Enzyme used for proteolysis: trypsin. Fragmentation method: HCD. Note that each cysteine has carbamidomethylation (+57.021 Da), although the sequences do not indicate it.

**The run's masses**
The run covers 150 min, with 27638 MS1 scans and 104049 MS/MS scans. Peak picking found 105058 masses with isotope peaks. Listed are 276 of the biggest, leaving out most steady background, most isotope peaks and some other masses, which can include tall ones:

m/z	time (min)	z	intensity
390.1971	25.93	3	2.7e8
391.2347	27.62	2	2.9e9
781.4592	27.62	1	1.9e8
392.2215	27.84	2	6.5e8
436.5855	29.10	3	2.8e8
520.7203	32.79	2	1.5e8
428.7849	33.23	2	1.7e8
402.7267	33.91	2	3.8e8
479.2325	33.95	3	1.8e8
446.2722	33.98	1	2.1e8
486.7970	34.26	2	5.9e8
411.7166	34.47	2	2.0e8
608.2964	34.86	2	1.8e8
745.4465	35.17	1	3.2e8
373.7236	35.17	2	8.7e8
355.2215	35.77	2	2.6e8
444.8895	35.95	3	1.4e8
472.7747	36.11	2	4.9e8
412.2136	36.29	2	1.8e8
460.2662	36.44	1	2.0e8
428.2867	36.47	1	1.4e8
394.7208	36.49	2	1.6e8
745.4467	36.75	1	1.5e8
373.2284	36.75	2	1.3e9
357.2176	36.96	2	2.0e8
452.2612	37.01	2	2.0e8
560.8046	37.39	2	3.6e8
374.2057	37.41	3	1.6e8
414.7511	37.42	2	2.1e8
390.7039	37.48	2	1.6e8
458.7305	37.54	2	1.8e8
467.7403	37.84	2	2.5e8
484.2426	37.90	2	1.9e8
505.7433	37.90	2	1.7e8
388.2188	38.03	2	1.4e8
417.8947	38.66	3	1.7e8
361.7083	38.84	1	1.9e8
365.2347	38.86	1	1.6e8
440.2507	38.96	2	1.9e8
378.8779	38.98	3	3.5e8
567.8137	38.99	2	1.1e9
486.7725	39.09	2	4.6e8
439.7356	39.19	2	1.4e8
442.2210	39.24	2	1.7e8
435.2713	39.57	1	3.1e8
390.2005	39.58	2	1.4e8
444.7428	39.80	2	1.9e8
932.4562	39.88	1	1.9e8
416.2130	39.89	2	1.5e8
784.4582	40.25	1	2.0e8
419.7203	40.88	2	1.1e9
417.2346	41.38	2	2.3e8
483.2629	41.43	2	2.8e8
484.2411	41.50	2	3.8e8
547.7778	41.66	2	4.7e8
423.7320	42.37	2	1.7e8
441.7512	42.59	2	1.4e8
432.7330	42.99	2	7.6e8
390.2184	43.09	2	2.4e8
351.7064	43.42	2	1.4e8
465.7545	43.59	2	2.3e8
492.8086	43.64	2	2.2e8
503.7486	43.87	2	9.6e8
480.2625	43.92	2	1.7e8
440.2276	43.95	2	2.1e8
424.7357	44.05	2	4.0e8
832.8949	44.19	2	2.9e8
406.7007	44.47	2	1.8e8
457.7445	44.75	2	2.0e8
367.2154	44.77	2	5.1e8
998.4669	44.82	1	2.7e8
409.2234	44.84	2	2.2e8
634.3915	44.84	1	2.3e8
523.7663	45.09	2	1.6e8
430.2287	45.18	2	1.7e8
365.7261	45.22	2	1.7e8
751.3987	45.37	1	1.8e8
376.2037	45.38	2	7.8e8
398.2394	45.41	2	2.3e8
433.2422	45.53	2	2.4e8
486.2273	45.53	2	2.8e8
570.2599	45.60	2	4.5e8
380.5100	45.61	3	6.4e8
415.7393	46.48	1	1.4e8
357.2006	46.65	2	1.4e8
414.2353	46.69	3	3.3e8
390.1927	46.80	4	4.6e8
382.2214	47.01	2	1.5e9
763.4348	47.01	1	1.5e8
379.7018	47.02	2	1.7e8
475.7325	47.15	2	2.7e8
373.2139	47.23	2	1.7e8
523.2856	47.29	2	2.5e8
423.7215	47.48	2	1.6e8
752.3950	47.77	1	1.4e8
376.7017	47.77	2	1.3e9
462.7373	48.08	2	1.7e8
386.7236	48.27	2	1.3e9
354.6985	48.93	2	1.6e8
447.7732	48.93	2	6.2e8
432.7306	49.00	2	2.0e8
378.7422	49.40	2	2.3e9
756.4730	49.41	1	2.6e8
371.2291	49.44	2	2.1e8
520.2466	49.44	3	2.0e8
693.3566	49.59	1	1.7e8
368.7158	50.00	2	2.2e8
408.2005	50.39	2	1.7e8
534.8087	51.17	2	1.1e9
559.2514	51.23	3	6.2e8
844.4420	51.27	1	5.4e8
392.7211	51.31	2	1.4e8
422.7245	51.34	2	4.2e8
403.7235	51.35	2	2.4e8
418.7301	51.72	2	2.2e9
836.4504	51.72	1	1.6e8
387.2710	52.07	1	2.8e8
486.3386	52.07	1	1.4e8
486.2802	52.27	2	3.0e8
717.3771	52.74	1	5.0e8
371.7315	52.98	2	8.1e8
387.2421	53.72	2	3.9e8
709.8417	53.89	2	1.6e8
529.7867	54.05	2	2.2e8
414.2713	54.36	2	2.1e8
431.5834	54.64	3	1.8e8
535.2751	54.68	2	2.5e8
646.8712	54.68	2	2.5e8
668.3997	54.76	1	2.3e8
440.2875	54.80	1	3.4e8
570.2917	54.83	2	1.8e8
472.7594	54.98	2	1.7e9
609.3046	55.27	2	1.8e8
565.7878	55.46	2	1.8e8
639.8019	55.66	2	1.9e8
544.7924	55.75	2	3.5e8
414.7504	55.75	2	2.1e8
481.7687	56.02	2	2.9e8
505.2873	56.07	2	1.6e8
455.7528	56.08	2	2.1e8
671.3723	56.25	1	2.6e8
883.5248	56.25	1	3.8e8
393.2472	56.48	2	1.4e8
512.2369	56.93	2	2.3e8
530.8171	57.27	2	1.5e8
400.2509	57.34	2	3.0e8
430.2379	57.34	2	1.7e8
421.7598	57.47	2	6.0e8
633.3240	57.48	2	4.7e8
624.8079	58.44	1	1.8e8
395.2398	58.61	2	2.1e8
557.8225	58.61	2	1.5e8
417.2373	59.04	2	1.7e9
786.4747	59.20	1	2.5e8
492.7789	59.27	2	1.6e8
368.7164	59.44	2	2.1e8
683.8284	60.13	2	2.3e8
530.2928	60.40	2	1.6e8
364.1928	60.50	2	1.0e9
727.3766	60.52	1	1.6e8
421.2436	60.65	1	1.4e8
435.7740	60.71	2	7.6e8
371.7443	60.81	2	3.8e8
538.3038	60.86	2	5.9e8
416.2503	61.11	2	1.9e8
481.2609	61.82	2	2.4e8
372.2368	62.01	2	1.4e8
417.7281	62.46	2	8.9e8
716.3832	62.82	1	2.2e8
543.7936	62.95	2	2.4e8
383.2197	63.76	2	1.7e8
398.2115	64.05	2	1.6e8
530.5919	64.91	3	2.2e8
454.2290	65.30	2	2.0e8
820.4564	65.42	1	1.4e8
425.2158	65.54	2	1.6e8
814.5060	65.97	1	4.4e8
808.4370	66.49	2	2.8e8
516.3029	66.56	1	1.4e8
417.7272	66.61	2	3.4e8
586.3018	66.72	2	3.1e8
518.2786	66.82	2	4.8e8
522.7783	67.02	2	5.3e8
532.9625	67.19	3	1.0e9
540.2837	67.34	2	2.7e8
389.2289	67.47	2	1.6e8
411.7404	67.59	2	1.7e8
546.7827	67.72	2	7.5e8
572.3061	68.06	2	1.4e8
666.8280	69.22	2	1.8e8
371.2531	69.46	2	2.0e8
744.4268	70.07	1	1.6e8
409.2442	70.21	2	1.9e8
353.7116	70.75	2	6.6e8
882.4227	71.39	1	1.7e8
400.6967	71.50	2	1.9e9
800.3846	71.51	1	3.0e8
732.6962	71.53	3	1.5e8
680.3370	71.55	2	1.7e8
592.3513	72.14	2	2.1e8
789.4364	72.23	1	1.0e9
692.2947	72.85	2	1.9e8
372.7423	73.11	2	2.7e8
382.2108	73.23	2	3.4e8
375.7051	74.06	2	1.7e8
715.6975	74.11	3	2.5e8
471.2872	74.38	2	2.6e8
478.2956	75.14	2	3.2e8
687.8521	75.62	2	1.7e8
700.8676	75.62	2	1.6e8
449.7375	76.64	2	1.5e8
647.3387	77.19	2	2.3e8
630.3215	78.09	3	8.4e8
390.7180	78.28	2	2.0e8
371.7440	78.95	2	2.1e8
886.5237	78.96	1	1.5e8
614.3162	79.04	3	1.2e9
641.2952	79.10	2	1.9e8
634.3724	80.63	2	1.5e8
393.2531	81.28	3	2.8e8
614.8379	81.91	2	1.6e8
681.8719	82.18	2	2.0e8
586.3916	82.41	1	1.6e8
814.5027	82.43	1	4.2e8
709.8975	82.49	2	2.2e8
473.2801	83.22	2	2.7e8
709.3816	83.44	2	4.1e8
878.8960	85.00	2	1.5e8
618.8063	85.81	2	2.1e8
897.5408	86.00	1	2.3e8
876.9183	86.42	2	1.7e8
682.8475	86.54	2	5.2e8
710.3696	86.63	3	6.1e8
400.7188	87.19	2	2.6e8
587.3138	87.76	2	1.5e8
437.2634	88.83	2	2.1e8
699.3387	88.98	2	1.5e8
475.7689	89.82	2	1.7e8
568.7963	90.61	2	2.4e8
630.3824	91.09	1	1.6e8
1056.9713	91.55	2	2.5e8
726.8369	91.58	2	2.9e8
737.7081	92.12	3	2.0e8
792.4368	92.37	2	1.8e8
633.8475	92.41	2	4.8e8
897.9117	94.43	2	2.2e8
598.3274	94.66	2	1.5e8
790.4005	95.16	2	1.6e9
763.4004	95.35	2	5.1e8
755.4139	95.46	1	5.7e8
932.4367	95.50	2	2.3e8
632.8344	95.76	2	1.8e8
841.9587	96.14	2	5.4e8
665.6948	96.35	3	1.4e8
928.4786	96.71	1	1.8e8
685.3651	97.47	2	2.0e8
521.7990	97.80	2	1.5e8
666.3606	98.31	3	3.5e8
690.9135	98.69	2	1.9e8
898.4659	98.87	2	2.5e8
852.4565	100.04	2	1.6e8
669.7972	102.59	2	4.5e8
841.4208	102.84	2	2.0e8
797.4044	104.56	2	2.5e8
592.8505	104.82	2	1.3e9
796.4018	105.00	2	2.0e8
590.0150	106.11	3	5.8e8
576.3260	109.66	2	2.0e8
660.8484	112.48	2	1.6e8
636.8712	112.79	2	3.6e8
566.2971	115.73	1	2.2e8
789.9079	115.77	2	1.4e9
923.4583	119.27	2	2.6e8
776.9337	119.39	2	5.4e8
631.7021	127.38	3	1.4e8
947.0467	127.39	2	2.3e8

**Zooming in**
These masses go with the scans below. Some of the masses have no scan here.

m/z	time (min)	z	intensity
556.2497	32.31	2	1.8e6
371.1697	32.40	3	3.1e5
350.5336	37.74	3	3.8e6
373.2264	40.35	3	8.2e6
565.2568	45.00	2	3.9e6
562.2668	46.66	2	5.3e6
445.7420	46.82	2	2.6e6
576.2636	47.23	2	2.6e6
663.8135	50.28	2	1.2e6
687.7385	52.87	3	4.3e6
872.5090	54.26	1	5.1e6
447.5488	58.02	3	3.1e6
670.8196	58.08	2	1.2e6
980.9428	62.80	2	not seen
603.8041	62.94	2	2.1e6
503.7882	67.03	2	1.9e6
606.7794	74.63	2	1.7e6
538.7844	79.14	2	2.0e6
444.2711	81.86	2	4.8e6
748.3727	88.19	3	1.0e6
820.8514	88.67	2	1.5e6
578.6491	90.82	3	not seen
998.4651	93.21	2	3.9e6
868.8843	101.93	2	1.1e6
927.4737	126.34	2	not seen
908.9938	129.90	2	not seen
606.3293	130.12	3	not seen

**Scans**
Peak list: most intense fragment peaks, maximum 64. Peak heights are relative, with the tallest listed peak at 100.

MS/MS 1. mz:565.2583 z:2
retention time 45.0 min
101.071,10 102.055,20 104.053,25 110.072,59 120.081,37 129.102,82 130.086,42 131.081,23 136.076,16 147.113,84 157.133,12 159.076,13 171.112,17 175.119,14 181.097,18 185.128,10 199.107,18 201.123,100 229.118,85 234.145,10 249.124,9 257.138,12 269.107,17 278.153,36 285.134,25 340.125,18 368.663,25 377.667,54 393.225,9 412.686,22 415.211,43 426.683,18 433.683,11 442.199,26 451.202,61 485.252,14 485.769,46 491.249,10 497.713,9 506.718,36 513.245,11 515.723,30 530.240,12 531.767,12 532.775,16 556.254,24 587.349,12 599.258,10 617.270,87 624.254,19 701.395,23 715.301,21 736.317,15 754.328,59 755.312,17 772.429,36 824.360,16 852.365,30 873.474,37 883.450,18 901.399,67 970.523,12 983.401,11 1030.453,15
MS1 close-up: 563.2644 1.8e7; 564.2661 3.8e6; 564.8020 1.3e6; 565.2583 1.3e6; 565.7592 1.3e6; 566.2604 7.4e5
Fragment matches: [(102.055, "imm. E"), (104.053, "imm. M"), (110.072, "imm. H"), (120.081, "imm. F"), (129.102, "y1-H2O"), (130.086, "y1-NH3"), (147.113, "y1"), (201.123, "a2"), (229.118, "b2"), (257.138, "FH-CO internal"), (269.107, "HM internal"), (278.153, "y2"), (285.134, "FH internal"), (340.125, "HSD internal"), (368.663, "y6-H2O^2+"), (377.667, "y6^2+"), (415.211, "y3"), (426.683, "b7^2+"), (442.199, "y7-H2O^2+"), (451.202, "y7^2+"), (485.252, "a4"), (506.718, "y8-H2O^2+"), (513.245, "b4"), (515.723, "y8^2+"), (530.240, "y4"), (556.254, "p-H2O^2+"), (599.258, "y5-H2O"), (617.270, "y5"), (715.301, "b6"), (736.317, "y6-H2O"), (754.328, "y6"), (852.365, "b7"), (901.399, "y7"), (983.401, "b8")]
Proposed sequence: VEFHSDHMK (0.99)

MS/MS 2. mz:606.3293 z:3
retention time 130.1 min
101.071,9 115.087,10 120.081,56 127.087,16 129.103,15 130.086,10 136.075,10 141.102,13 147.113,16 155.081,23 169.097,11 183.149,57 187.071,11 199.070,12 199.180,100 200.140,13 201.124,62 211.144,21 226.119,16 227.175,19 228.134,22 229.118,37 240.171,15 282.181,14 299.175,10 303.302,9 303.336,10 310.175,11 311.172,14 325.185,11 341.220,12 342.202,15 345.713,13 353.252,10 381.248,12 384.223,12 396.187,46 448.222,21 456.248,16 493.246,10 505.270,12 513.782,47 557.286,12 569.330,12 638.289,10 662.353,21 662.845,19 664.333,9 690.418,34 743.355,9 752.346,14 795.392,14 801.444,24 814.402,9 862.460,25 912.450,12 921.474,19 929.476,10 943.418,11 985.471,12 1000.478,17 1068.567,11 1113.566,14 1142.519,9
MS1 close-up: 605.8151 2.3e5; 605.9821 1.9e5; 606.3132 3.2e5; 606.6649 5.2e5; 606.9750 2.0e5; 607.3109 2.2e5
Fragment matches: [(129.103, "y1-H2O"), (130.086, "y1-NH3"), (136.075, "imm. Y"), (147.113, "y1"), (201.124, "a2"), (229.118, "b2"), (282.181, "PAL internal"), (310.175, "y2"), (341.220, "ILN internal"), (342.202, "b3"), (345.713, "y6^2+"), (381.248, "PALV internal"), (456.248, "b4"), (569.330, "b5"), (690.418, "y6"), (862.460, "y8")]
Proposed sequence: DILNLASEVGDPALVYK (0.99)

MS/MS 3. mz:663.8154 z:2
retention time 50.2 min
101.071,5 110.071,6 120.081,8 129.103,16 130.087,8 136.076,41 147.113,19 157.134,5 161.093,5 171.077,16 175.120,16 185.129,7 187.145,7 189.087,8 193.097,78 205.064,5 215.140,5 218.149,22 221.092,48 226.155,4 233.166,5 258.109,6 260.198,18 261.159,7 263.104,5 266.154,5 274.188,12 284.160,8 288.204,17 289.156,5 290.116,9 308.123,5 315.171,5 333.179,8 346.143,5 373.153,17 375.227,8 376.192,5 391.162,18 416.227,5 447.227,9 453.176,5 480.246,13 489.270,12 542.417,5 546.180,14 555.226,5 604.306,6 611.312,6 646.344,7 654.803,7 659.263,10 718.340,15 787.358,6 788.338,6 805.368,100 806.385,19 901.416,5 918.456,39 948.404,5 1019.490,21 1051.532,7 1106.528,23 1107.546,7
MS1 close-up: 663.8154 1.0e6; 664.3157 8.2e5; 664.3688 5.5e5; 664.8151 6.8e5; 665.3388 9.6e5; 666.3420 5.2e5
Fragment matches: [(129.103, "y1-H2O"), (130.087, "y1-NH3"), (136.076, "imm. Y"), (147.113, "y1"), (161.093, "ST-CO internal"), (171.077, "ST-H2O internal"), (187.145, "TI-CO internal"), (189.087, "ST internal"), (193.097, "a2"), (215.140, "TI internal"), (221.092, "b2"), (260.198, "y2"), (290.116, "b3-H2O"), (308.123, "b3"), (375.227, "y3"), (391.162, "b4-H2O"), (489.270, "y4"), (604.306, "y5"), (654.803, "p-H2O^2+"), (718.340, "y6"), (787.358, "y7-H2O"), (788.338, "y7-NH3"), (805.368, "y7"), (901.416, "y8-NH3"), (918.456, "y8"), (1019.490, "y9"), (1106.528, "y10")]
Proposed sequence: GYSTISNDNDIK (0.99)

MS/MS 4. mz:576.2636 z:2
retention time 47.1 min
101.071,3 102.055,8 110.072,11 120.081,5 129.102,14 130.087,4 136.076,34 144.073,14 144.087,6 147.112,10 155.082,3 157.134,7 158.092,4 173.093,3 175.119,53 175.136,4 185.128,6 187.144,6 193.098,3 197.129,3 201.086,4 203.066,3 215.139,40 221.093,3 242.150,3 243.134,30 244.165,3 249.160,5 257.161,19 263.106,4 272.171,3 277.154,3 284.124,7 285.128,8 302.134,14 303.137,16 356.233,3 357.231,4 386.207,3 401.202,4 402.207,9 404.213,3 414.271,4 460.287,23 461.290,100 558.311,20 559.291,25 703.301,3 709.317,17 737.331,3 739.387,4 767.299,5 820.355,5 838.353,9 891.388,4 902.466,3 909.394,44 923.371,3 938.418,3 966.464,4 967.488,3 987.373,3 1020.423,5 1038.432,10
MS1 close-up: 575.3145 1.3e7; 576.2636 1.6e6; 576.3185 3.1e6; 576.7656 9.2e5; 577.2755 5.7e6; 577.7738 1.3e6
Fragment matches: [(101.071, "imm. Q"), (102.055, "imm. E"), (129.102, "y1-H2O"), (130.087, "y1-NH3"), (147.112, "y1"), (215.139, "a2"), (243.134, "b2"), (386.207, "y3-H2O"), (404.213, "y3"), (709.317, "y5"), (838.353, "y6"), (891.388, "y7-H2O"), (909.394, "y7"), (1020.423, "y8-H2O"), (1038.432, "y8")]
Proposed sequence: LEAESW(+31.99)QEK (0.90)

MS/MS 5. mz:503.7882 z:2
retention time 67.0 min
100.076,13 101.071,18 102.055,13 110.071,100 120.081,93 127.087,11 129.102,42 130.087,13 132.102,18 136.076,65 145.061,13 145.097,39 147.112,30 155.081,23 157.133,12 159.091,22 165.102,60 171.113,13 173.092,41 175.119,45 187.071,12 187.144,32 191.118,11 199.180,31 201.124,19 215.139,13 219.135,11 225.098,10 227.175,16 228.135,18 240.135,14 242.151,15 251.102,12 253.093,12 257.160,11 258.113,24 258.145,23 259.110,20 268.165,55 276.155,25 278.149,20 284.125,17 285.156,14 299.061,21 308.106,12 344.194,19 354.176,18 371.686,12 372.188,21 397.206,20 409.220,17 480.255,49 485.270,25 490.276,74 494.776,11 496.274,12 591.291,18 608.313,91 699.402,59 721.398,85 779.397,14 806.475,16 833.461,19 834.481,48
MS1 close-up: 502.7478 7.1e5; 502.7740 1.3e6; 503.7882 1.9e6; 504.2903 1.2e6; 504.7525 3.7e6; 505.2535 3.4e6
Fragment matches: [(101.071, "imm. Q"), (136.076, "imm. Y"), (145.097, "a2"), (155.081, "b2-H2O"), (173.092, "b2"), (175.119, "y1"), (268.165, "b3-H2O"), (409.220, "y3"), (480.255, "y4"), (494.776, "p-H2O^2+"), (591.291, "y5-NH3"), (608.313, "y5"), (721.398, "y6"), (834.481, "y7")]
Proposed sequence: ATLLQAAYR (0.99)

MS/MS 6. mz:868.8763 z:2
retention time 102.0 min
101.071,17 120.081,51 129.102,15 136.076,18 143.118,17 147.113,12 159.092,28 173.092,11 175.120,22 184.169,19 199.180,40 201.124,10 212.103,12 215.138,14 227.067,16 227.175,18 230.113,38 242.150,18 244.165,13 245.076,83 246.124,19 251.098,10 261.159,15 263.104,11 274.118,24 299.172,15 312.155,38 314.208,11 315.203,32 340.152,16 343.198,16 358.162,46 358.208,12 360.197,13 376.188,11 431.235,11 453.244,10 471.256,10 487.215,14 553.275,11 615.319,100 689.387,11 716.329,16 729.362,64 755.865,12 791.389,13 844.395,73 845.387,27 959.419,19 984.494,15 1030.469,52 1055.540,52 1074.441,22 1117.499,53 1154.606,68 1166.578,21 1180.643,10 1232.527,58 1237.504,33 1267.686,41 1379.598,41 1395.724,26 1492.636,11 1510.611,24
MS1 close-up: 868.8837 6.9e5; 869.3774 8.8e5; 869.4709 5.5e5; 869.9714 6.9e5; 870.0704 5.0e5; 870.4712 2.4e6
Fragment matches: [(120.081, "imm. F"), (159.092, "imm. W"), (175.120, "y1"), (212.103, "NP internal"), (227.067, "b2-H2O"), (245.076, "b2"), (246.124, "SW-CO internal"), (261.159, "IF internal"), (263.104, "FD internal"), (274.118, "SW internal"), (340.152, "b3-H2O"), (358.162, "b3"), (360.197, "y3"), (376.188, "DIF internal"), (431.235, "y4"), (487.215, "b4-H2O"), (615.319, "y6"), (729.362, "y7"), (844.395, "y8"), (1030.469, "y9"), (1117.499, "y10"), (1232.527, "y11"), (1379.598, "y12")]
Proposed sequence: EDIFDSWDNPSANAR (0.99)

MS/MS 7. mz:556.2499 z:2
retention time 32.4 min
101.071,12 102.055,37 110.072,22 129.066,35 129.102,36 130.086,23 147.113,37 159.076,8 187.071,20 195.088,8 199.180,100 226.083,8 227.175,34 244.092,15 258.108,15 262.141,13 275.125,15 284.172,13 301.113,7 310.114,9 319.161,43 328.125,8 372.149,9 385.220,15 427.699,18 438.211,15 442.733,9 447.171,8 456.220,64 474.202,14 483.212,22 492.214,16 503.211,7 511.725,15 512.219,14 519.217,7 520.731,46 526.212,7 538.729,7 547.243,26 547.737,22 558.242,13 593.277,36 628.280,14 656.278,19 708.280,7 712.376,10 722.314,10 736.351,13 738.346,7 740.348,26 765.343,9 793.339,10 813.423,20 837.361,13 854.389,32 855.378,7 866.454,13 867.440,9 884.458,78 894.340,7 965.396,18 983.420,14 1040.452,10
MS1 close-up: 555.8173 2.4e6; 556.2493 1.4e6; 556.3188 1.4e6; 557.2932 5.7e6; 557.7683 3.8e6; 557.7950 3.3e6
Fragment matches: [(101.071, "a2"), (102.055, "imm. E"), (110.072, "imm. H"), (129.066, "b2"), (129.102, "y1-H2O"), (130.086, "y1-NH3"), (147.113, "y1"), (159.076, "GE-CO internal"), (187.071, "GE internal"), (195.088, "HG internal"), (226.083, "EN-H2O internal"), (244.092, "EN internal"), (258.108, "b3"), (262.141, "y2"), (275.125, "HH internal"), (301.113, "GEN internal"), (310.114, "HGD internal"), (319.161, "y3"), (372.149, "b4"), (427.699, "y7^2+"), (438.211, "y4-H2O"), (447.171, "HHGD internal"), (456.220, "y4"), (483.212, "y8-H2O^2+"), (492.214, "y8^2+"), (511.725, "y9-H2O^2+"), (512.219, "y9-NH3^2+"), (519.217, "b5"), (520.731, "y9^2+"), (547.243, "p-H2O^2+"), (547.737, "p-NH3^2+"), (593.277, "y5"), (628.280, "a6"), (656.278, "b6"), (740.348, "y6"), (765.343, "a7"), (793.339, "b7"), (837.361, "y7-NH3"), (854.389, "y7"), (1040.452, "y9")]
Proposed sequence: AGENFHHGDK (0.99)

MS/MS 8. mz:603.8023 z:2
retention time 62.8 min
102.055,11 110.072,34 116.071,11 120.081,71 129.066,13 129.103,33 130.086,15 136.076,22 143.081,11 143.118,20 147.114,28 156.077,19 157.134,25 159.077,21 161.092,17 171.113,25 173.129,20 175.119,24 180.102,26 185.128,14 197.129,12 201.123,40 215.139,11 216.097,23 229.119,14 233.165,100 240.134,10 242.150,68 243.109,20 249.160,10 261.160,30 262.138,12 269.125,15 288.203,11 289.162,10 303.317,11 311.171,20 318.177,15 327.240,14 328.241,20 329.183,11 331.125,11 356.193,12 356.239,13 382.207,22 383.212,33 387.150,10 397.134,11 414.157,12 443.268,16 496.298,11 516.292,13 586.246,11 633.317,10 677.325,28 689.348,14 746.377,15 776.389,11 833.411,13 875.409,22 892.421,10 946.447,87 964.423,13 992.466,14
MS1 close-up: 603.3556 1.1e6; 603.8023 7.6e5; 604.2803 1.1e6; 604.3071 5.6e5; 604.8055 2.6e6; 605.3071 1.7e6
Fragment matches: [(102.055, "imm. E"), (120.081, "imm. F"), (129.103, "y1-H2O"), (130.086, "y1-NH3"), (147.114, "y1"), (233.165, "a2"), (242.150, "IAG internal"), (261.160, "b2"), (318.177, "y3"), (387.150, "AGEE internal"), (689.348, "y6"), (875.409, "y8"), (946.447, "b9")]
Proposed sequence: FIAGEELEGNK (0.99)

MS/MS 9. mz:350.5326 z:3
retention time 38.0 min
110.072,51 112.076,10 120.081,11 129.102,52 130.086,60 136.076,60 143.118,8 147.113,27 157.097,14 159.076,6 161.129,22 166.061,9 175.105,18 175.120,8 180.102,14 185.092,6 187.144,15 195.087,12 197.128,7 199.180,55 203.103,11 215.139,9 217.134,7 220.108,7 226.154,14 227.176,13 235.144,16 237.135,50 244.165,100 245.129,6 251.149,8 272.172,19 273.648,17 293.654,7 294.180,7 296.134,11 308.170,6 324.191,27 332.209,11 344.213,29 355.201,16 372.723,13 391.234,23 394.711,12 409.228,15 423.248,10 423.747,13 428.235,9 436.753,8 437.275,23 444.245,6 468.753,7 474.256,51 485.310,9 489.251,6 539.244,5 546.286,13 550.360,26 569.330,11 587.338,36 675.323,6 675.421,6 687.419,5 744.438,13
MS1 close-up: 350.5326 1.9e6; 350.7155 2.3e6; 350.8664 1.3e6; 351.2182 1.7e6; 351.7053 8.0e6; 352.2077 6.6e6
Fragment matches: [(120.081, "imm. F"), (129.102, "y1-H2O"), (130.086, "y1-NH3"), (147.113, "y1"), (197.128, "b2-CH4SO"), (294.180, "y2"), (391.234, "y3"), (436.753, "y8-CH4SO^2+"), (468.753, "y8^2+"), (675.421, "y6")]
Proposed sequence: LM(+15.99)NGVKPFK (0.75)

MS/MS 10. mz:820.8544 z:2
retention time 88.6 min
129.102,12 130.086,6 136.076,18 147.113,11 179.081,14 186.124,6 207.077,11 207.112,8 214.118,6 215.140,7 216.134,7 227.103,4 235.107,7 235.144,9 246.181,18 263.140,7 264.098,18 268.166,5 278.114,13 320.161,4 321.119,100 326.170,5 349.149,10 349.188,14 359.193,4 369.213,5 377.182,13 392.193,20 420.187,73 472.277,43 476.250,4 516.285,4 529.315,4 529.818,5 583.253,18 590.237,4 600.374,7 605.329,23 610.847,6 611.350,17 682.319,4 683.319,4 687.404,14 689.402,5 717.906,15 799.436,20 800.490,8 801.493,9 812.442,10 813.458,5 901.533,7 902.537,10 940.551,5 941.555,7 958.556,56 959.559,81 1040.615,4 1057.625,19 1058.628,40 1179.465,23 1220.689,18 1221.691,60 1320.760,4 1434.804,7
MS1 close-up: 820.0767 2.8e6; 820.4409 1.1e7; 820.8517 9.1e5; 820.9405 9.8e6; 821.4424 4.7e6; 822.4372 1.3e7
Fragment matches: [(129.102, "y1-H2O"), (130.086, "y1-NH3"), (147.113, "y1"), (207.112, "a2"), (235.107, "b2"), (349.149, "b3"), (590.237, "y9^2+"), (1179.465, "y9")]
Proposed sequence: SFNLPCELDEECK (0.90)

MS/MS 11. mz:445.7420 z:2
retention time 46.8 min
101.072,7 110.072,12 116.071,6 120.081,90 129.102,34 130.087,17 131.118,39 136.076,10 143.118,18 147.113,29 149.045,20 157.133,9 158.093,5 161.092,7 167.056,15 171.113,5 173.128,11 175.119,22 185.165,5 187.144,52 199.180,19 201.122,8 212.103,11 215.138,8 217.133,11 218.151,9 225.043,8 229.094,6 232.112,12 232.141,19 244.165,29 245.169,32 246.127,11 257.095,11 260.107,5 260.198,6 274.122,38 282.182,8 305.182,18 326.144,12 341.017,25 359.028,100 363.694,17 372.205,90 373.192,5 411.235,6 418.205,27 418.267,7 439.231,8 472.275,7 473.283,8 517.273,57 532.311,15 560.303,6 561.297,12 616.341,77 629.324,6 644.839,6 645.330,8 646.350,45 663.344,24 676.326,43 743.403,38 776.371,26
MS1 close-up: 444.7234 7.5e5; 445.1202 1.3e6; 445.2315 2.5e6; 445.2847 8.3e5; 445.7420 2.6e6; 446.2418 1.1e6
Fragment matches: [(120.081, "imm. F"), (129.102, "y1-H2O"), (130.087, "y1-NH3"), (147.113, "y1"), (201.122, "y2-NH3"), (217.133, "a2"), (218.151, "y2"), (305.182, "y3"), (326.144, "PNN internal"), (363.694, "y7-NH3^2+"), (372.205, "y7^2+"), (418.267, "y4"), (439.231, "PNNI internal"), (532.311, "y5"), (629.324, "y6-NH3"), (646.350, "y6"), (743.403, "y7")]
Proposed sequence: FPNNISAK (0.99)

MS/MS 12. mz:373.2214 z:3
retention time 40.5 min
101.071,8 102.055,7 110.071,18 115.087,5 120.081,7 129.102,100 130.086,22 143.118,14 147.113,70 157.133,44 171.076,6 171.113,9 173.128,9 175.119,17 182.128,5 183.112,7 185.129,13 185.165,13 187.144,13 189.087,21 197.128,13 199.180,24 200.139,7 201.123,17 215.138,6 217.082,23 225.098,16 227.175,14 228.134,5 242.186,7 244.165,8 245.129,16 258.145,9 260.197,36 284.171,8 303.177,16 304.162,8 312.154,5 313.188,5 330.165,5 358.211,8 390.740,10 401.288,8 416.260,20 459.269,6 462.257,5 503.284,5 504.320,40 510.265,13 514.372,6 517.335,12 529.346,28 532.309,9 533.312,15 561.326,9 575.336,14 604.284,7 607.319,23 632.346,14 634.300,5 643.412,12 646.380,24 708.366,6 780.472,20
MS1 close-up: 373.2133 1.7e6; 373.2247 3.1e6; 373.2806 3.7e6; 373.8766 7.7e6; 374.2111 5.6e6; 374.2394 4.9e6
Fragment matches: [(102.055, "imm. E"), (110.071, "imm. H"), (173.128, "a2"), (175.119, "y1"), (183.112, "b2-H2O"), (201.123, "b2"), (390.740, "y6^2+"), (401.288, "y3"), (459.269, "y7^2+"), (514.372, "y4"), (604.284, "b5"), (643.412, "y5"), (780.472, "y6")]
Proposed sequence: LSHHEILLR (0.90)

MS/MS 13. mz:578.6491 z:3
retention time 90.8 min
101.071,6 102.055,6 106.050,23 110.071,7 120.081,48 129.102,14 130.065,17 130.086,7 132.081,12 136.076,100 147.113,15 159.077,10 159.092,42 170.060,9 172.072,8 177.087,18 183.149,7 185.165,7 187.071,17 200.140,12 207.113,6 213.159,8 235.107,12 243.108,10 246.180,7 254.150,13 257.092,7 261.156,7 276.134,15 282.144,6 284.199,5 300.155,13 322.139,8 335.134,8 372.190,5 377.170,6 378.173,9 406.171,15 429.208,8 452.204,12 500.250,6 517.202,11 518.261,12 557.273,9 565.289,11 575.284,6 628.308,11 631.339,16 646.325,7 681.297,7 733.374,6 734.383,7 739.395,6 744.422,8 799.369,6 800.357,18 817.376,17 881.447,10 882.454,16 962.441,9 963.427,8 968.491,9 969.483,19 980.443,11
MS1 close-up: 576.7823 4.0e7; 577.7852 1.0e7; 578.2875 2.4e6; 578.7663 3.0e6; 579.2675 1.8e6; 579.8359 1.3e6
Fragment matches: [(101.071, "imm. Q"), (102.055, "imm. E"), (110.071, "imm. H"), (129.102, "y1-H2O"), (130.086, "y1-NH3"), (147.113, "y1"), (159.092, "imm. W"), (261.156, "y2"), (372.190, "y3-NH3"), (452.204, "b3"), (500.250, "y4-H2O"), (518.261, "y4"), (565.289, "b4"), (631.339, "y5"), (744.422, "y6")]
Proposed sequence: WQHIPLSQLIEQNK (0.99)

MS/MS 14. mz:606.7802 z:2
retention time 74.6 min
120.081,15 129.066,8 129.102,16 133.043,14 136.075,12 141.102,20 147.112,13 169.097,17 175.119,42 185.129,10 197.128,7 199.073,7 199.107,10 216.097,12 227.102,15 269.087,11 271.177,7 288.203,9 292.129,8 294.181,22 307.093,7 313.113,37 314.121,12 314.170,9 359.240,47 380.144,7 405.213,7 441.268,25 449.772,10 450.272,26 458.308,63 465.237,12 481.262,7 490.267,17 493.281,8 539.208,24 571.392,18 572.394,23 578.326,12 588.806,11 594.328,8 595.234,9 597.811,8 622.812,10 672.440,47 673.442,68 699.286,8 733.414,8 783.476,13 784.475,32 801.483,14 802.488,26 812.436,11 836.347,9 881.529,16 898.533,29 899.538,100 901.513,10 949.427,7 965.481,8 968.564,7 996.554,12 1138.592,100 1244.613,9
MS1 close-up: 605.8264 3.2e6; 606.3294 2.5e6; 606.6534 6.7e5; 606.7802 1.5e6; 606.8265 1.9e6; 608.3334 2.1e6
Fragment matches: [(120.081, "imm. F"), (129.102, "y1-H2O"), (133.043, "a1"), (147.112, "y1"), (294.181, "y2"), (465.237, "y4"), (578.326, "y5"), (965.481, "y8")]
Proposed sequence: CSCNILGNFK (0.90)

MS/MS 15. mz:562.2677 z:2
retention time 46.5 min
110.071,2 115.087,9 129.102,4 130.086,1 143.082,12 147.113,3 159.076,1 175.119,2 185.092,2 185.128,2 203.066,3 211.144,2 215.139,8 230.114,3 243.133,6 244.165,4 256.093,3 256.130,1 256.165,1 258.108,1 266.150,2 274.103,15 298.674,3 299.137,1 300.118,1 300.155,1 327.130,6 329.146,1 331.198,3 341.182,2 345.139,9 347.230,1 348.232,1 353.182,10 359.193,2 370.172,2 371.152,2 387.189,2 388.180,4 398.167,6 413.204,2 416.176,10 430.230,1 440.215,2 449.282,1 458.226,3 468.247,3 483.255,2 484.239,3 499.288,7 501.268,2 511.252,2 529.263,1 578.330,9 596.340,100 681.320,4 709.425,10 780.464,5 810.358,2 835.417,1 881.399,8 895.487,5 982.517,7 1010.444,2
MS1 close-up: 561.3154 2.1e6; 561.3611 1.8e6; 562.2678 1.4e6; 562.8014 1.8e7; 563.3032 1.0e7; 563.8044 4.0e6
Fragment matches: [(129.102, "y1-H2O"), (130.086, "y1-NH3"), (147.113, "y1"), (215.139, "a2"), (243.133, "b2"), (387.189, "y3-NH3"), (681.320, "y5"), (810.358, "y6"), (881.399, "y7"), (1010.444, "y8")]
Proposed sequence: LEAESW(+3.99)QEK (0.40)

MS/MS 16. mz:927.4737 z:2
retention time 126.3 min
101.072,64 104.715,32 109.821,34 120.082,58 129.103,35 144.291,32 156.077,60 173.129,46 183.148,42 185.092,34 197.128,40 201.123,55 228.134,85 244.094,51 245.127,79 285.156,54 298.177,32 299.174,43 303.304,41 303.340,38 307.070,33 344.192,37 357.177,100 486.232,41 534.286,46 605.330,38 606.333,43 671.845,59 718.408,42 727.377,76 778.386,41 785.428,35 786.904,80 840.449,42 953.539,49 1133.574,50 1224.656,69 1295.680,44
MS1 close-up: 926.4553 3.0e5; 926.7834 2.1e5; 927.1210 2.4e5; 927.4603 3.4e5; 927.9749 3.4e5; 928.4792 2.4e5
Fragment matches: [(156.077, "y1"), (228.134, "b2"), (244.094, "AGD internal"), (357.177, "b3"), (486.232, "y5"), (727.377, "y8"), (840.449, "y9"), (953.539, "y10"), (1224.656, "y13"), (1295.680, "y14")]
Proposed sequence: INEMAAGDVLLGLASSGVH (0.99)

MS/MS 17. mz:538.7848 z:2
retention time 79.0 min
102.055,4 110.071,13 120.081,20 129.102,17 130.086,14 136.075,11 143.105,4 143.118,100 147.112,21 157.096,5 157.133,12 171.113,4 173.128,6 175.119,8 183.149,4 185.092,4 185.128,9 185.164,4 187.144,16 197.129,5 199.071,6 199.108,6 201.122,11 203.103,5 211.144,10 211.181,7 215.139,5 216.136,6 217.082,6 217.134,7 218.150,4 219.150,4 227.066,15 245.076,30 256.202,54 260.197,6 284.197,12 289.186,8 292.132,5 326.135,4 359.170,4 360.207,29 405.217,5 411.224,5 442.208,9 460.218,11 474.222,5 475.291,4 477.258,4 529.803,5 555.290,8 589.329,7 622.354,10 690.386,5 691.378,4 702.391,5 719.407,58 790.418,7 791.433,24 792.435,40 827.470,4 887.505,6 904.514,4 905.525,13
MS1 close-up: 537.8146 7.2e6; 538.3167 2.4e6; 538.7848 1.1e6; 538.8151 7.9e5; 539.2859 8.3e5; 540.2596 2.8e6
Fragment matches: [(102.055, "a1"), (120.081, "imm. F"), (129.102, "y1-H2O"), (130.086, "y1-NH3"), (147.112, "y1"), (217.082, "a2"), (227.066, "b2-H2O"), (245.076, "b2"), (260.197, "y2"), (359.170, "PFN internal"), (360.207, "y6^2+"), (460.218, "PFNT internal"), (475.291, "y4"), (622.354, "y5"), (719.407, "y6")]
Proposed sequence: EDIPFNTIK (0.99)

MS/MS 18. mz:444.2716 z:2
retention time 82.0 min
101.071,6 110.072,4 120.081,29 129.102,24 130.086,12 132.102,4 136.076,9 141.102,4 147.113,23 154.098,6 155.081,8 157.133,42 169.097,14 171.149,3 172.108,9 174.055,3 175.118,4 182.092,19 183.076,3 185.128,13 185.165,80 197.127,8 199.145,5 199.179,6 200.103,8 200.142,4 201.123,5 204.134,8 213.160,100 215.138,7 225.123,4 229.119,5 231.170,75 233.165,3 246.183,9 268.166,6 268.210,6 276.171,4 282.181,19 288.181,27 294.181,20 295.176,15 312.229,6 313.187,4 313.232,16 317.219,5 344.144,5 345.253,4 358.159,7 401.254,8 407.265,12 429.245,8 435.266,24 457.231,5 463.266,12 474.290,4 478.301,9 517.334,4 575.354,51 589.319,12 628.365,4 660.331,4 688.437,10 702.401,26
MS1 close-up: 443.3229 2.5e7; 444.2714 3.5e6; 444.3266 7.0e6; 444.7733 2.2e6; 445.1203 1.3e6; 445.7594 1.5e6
Fragment matches: [(101.071, "a1"), (120.081, "imm. F"), (129.102, "y1-H2O"), (130.086, "y1-NH3"), (147.113, "y1"), (172.108, "a2"), (182.092, "b2-H2O"), (183.076, "b2-NH3"), (200.103, "b2"), (276.171, "y2-H2O"), (282.181, "AIP internal"), (288.181, "y5^2+"), (294.181, "y2"), (295.176, "b3-H2O"), (313.187, "b3"), (407.265, "y3"), (435.266, "p-H2O^2+"), (463.266, "b5-H2O"), (478.301, "y4"), (575.354, "y5"), (688.437, "y6")]
Proposed sequence: QAIPALFK (0.99)

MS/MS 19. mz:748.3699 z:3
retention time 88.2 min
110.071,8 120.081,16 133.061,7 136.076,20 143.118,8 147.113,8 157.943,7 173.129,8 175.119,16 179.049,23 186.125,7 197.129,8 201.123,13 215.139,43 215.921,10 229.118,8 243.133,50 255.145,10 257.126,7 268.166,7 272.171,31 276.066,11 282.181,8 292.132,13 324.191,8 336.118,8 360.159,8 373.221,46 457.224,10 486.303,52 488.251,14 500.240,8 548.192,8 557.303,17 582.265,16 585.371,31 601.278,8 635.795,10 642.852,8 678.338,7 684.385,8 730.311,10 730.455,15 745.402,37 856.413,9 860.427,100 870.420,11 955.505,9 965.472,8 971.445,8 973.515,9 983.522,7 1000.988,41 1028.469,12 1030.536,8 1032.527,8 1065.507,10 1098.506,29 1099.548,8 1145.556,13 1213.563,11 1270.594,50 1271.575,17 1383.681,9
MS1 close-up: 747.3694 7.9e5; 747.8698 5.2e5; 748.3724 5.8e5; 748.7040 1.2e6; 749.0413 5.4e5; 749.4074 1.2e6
Fragment matches: [(173.129, "SL-CO internal"), (175.119, "y1"), (201.123, "SL internal"), (215.139, "a2"), (229.118, "LD internal"), (243.133, "b2"), (255.145, "y2-NH3"), (272.171, "y2"), (276.066, "DC internal"), (373.221, "y3"), (486.303, "y4"), (557.303, "b5"), (585.371, "y5"), (635.795, "b12^2+"), (678.338, "y12-H2O^2+"), (745.402, "y6"), (860.427, "y7"), (870.420, "b8"), (955.505, "y8-H2O"), (965.472, "y17^2+"), (973.515, "y8"), (983.522, "b9"), (1000.988, "y18^2+"), (1030.536, "y9"), (1065.507, "y19^2+"), (1145.556, "y10"), (1213.563, "b11"), (1270.594, "b12"), (1383.681, "b13")]
Proposed sequence: LEASRPESLDDGIDCVITPR (0.99)

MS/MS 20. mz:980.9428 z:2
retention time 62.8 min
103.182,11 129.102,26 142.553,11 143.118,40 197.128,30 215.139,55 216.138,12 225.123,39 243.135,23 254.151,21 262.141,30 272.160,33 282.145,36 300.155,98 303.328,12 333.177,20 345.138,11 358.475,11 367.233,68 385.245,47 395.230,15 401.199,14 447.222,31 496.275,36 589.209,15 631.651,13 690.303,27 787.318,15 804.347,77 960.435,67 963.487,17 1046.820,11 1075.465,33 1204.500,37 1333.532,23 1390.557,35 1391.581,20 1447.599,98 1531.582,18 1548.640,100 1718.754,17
Fragment matches: [(129.102, "y1-H2O"), (215.139, "a2"), (225.123, "b2-H2O"), (243.135, "b2"), (262.141, "y2"), (272.160, "a3"), (282.145, "b3-H2O"), (300.155, "b3"), (333.177, "y3"), (345.138, "TGGE internal"), (385.245, "IGIT internal"), (395.230, "b4-H2O"), (447.222, "y4"), (496.275, "b5-H2O"), (690.303, "y6"), (787.318, "y7-NH3"), (804.347, "y7"), (960.435, "y9"), (1075.465, "y10"), (1204.500, "y11"), (1333.532, "y12"), (1390.557, "y13"), (1447.599, "y14"), (1548.640, "y15"), (1718.754, "y17")]
Proposed sequence: EIGITGGEEDGVNNENADK (0.99)

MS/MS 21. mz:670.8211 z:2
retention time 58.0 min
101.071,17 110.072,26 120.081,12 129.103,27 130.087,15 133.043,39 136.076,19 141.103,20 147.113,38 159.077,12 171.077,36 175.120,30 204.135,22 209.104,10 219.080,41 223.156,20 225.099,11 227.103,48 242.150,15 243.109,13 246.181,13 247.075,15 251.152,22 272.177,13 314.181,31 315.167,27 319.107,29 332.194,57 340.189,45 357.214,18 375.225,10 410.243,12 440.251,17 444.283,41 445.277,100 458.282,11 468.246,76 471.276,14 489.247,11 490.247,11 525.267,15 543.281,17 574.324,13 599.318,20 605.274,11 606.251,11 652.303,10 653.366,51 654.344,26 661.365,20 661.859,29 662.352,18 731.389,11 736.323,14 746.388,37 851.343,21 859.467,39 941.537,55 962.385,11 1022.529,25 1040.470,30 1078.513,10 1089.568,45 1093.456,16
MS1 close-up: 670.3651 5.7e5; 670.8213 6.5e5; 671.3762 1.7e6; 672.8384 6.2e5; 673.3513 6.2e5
Fragment matches: [(110.072, "imm. H"), (120.081, "imm. F"), (129.103, "y1-H2O"), (130.087, "y1-NH3"), (133.043, "imm. C(cam)"), (136.076, "imm. Y"), (147.113, "y1"), (159.077, "b2"), (246.181, "y2"), (319.107, "b3"), (357.214, "y3-H2O"), (375.225, "y3"), (599.318, "y5"), (746.388, "y6"), (859.467, "y7"), (1022.529, "y8")]
Proposed sequence: TGCYLFSHEVK (0.99)

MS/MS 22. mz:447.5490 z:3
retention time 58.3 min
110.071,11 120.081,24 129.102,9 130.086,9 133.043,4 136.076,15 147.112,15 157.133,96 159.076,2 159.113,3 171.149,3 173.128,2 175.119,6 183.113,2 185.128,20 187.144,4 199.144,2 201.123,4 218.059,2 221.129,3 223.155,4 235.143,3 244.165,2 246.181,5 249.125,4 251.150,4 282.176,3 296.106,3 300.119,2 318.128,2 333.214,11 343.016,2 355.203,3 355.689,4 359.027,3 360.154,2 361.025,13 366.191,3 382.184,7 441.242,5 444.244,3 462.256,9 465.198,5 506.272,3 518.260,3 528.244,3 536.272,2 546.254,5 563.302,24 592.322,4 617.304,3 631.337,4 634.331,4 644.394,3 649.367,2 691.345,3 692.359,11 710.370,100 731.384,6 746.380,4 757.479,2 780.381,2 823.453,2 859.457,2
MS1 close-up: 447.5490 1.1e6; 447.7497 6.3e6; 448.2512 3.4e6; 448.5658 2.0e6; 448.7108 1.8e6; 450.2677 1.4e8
The same neutral mass as scan 21, at another charge and at about the same time. Recurring here: scan 21's b2, y1, y2, y6 and y7.
Fragment matches: [(110.071, "imm. H"), (120.081, "imm. F"), (129.102, "y1-H2O"), (130.086, "y1-NH3"), (133.043, "imm. C(cam)"), (136.076, "imm. Y"), (147.112, "y1"), (159.076, "b2"), (246.181, "y2"), (746.380, "y6"), (859.457, "y7")]
Proposed sequence: TGCYLFSHEVK (0.60); or TGCYLFHSEVK (0.05)
These differ by one swap of neighbours.

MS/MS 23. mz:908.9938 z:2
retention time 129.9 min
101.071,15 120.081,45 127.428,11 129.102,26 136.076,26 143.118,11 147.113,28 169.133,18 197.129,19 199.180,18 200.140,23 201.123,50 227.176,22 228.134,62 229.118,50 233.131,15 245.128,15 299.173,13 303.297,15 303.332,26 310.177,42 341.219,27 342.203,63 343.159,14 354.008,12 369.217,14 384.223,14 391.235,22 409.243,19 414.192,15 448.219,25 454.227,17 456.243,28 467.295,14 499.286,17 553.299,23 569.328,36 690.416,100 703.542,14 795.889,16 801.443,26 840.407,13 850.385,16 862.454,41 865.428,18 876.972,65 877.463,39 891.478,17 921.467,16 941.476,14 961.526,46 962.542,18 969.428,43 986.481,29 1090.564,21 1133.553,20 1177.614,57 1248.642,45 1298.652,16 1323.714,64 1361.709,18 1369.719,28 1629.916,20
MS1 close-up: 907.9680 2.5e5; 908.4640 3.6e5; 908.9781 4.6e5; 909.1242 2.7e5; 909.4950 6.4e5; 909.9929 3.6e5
Same neutral mass as scan 2, in a different charge state and at about the same time. Recurring here: that scan's b2, b3, b4, b5, y1, y2, y6 and y8.
Fragment matches: [(129.102, "y1-H2O"), (136.076, "imm. Y"), (147.113, "y1"), (201.123, "a2"), (229.118, "b2"), (299.173, "NLA internal"), (310.177, "y2"), (341.219, "ILN internal"), (342.203, "b3"), (391.235, "y3-H2O"), (409.243, "y3"), (456.243, "b4"), (569.328, "b5"), (690.416, "y6"), (862.454, "y8"), (961.526, "y9"), (1090.564, "y10"), (1177.614, "y11"), (1248.642, "y12"), (1361.709, "y13")]
Proposed sequence: DILNLASEVGDPALVYK (0.99)

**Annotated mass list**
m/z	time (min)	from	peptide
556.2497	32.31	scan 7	AGENFHHGDK
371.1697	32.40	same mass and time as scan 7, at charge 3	AGENFHHGDK
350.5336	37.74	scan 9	LM(+15.99)NGVKPFK (uncertain)
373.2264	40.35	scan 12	LSHHEILLR
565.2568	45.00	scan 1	VEFHSDHMK
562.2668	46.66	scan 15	LEAESW(+3.99)QEK (only a guess)
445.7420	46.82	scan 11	FPNNISAK
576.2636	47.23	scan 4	LEAESW(+31.99)QEK
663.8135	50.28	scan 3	GYSTISNDNDIK
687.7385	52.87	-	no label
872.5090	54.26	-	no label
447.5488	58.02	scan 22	TGCYLFSHEVK (uncertain)
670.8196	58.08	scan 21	TGCYLFSHEVK
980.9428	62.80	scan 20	EIGITGGEEDGVNNENADK
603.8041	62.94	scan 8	FIAGEELEGNK
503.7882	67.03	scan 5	ATLLQAAYR
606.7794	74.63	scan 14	CSCNILGNFK
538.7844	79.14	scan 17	EDIPFNTIK
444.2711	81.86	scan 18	QAIPALFK
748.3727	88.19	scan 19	LEASRPESLDDGIDCVITPR
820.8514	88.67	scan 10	SFNLPCELDEECK
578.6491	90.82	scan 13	WQHIPLSQLIEQNK
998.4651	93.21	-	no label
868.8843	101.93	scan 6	EDIFDSWDNPSANAR
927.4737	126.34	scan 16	INEMAAGDVLLGLASSGVH
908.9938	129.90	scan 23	DILNLASEVGDPALVYK
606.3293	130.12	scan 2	DILNLASEVGDPALVYK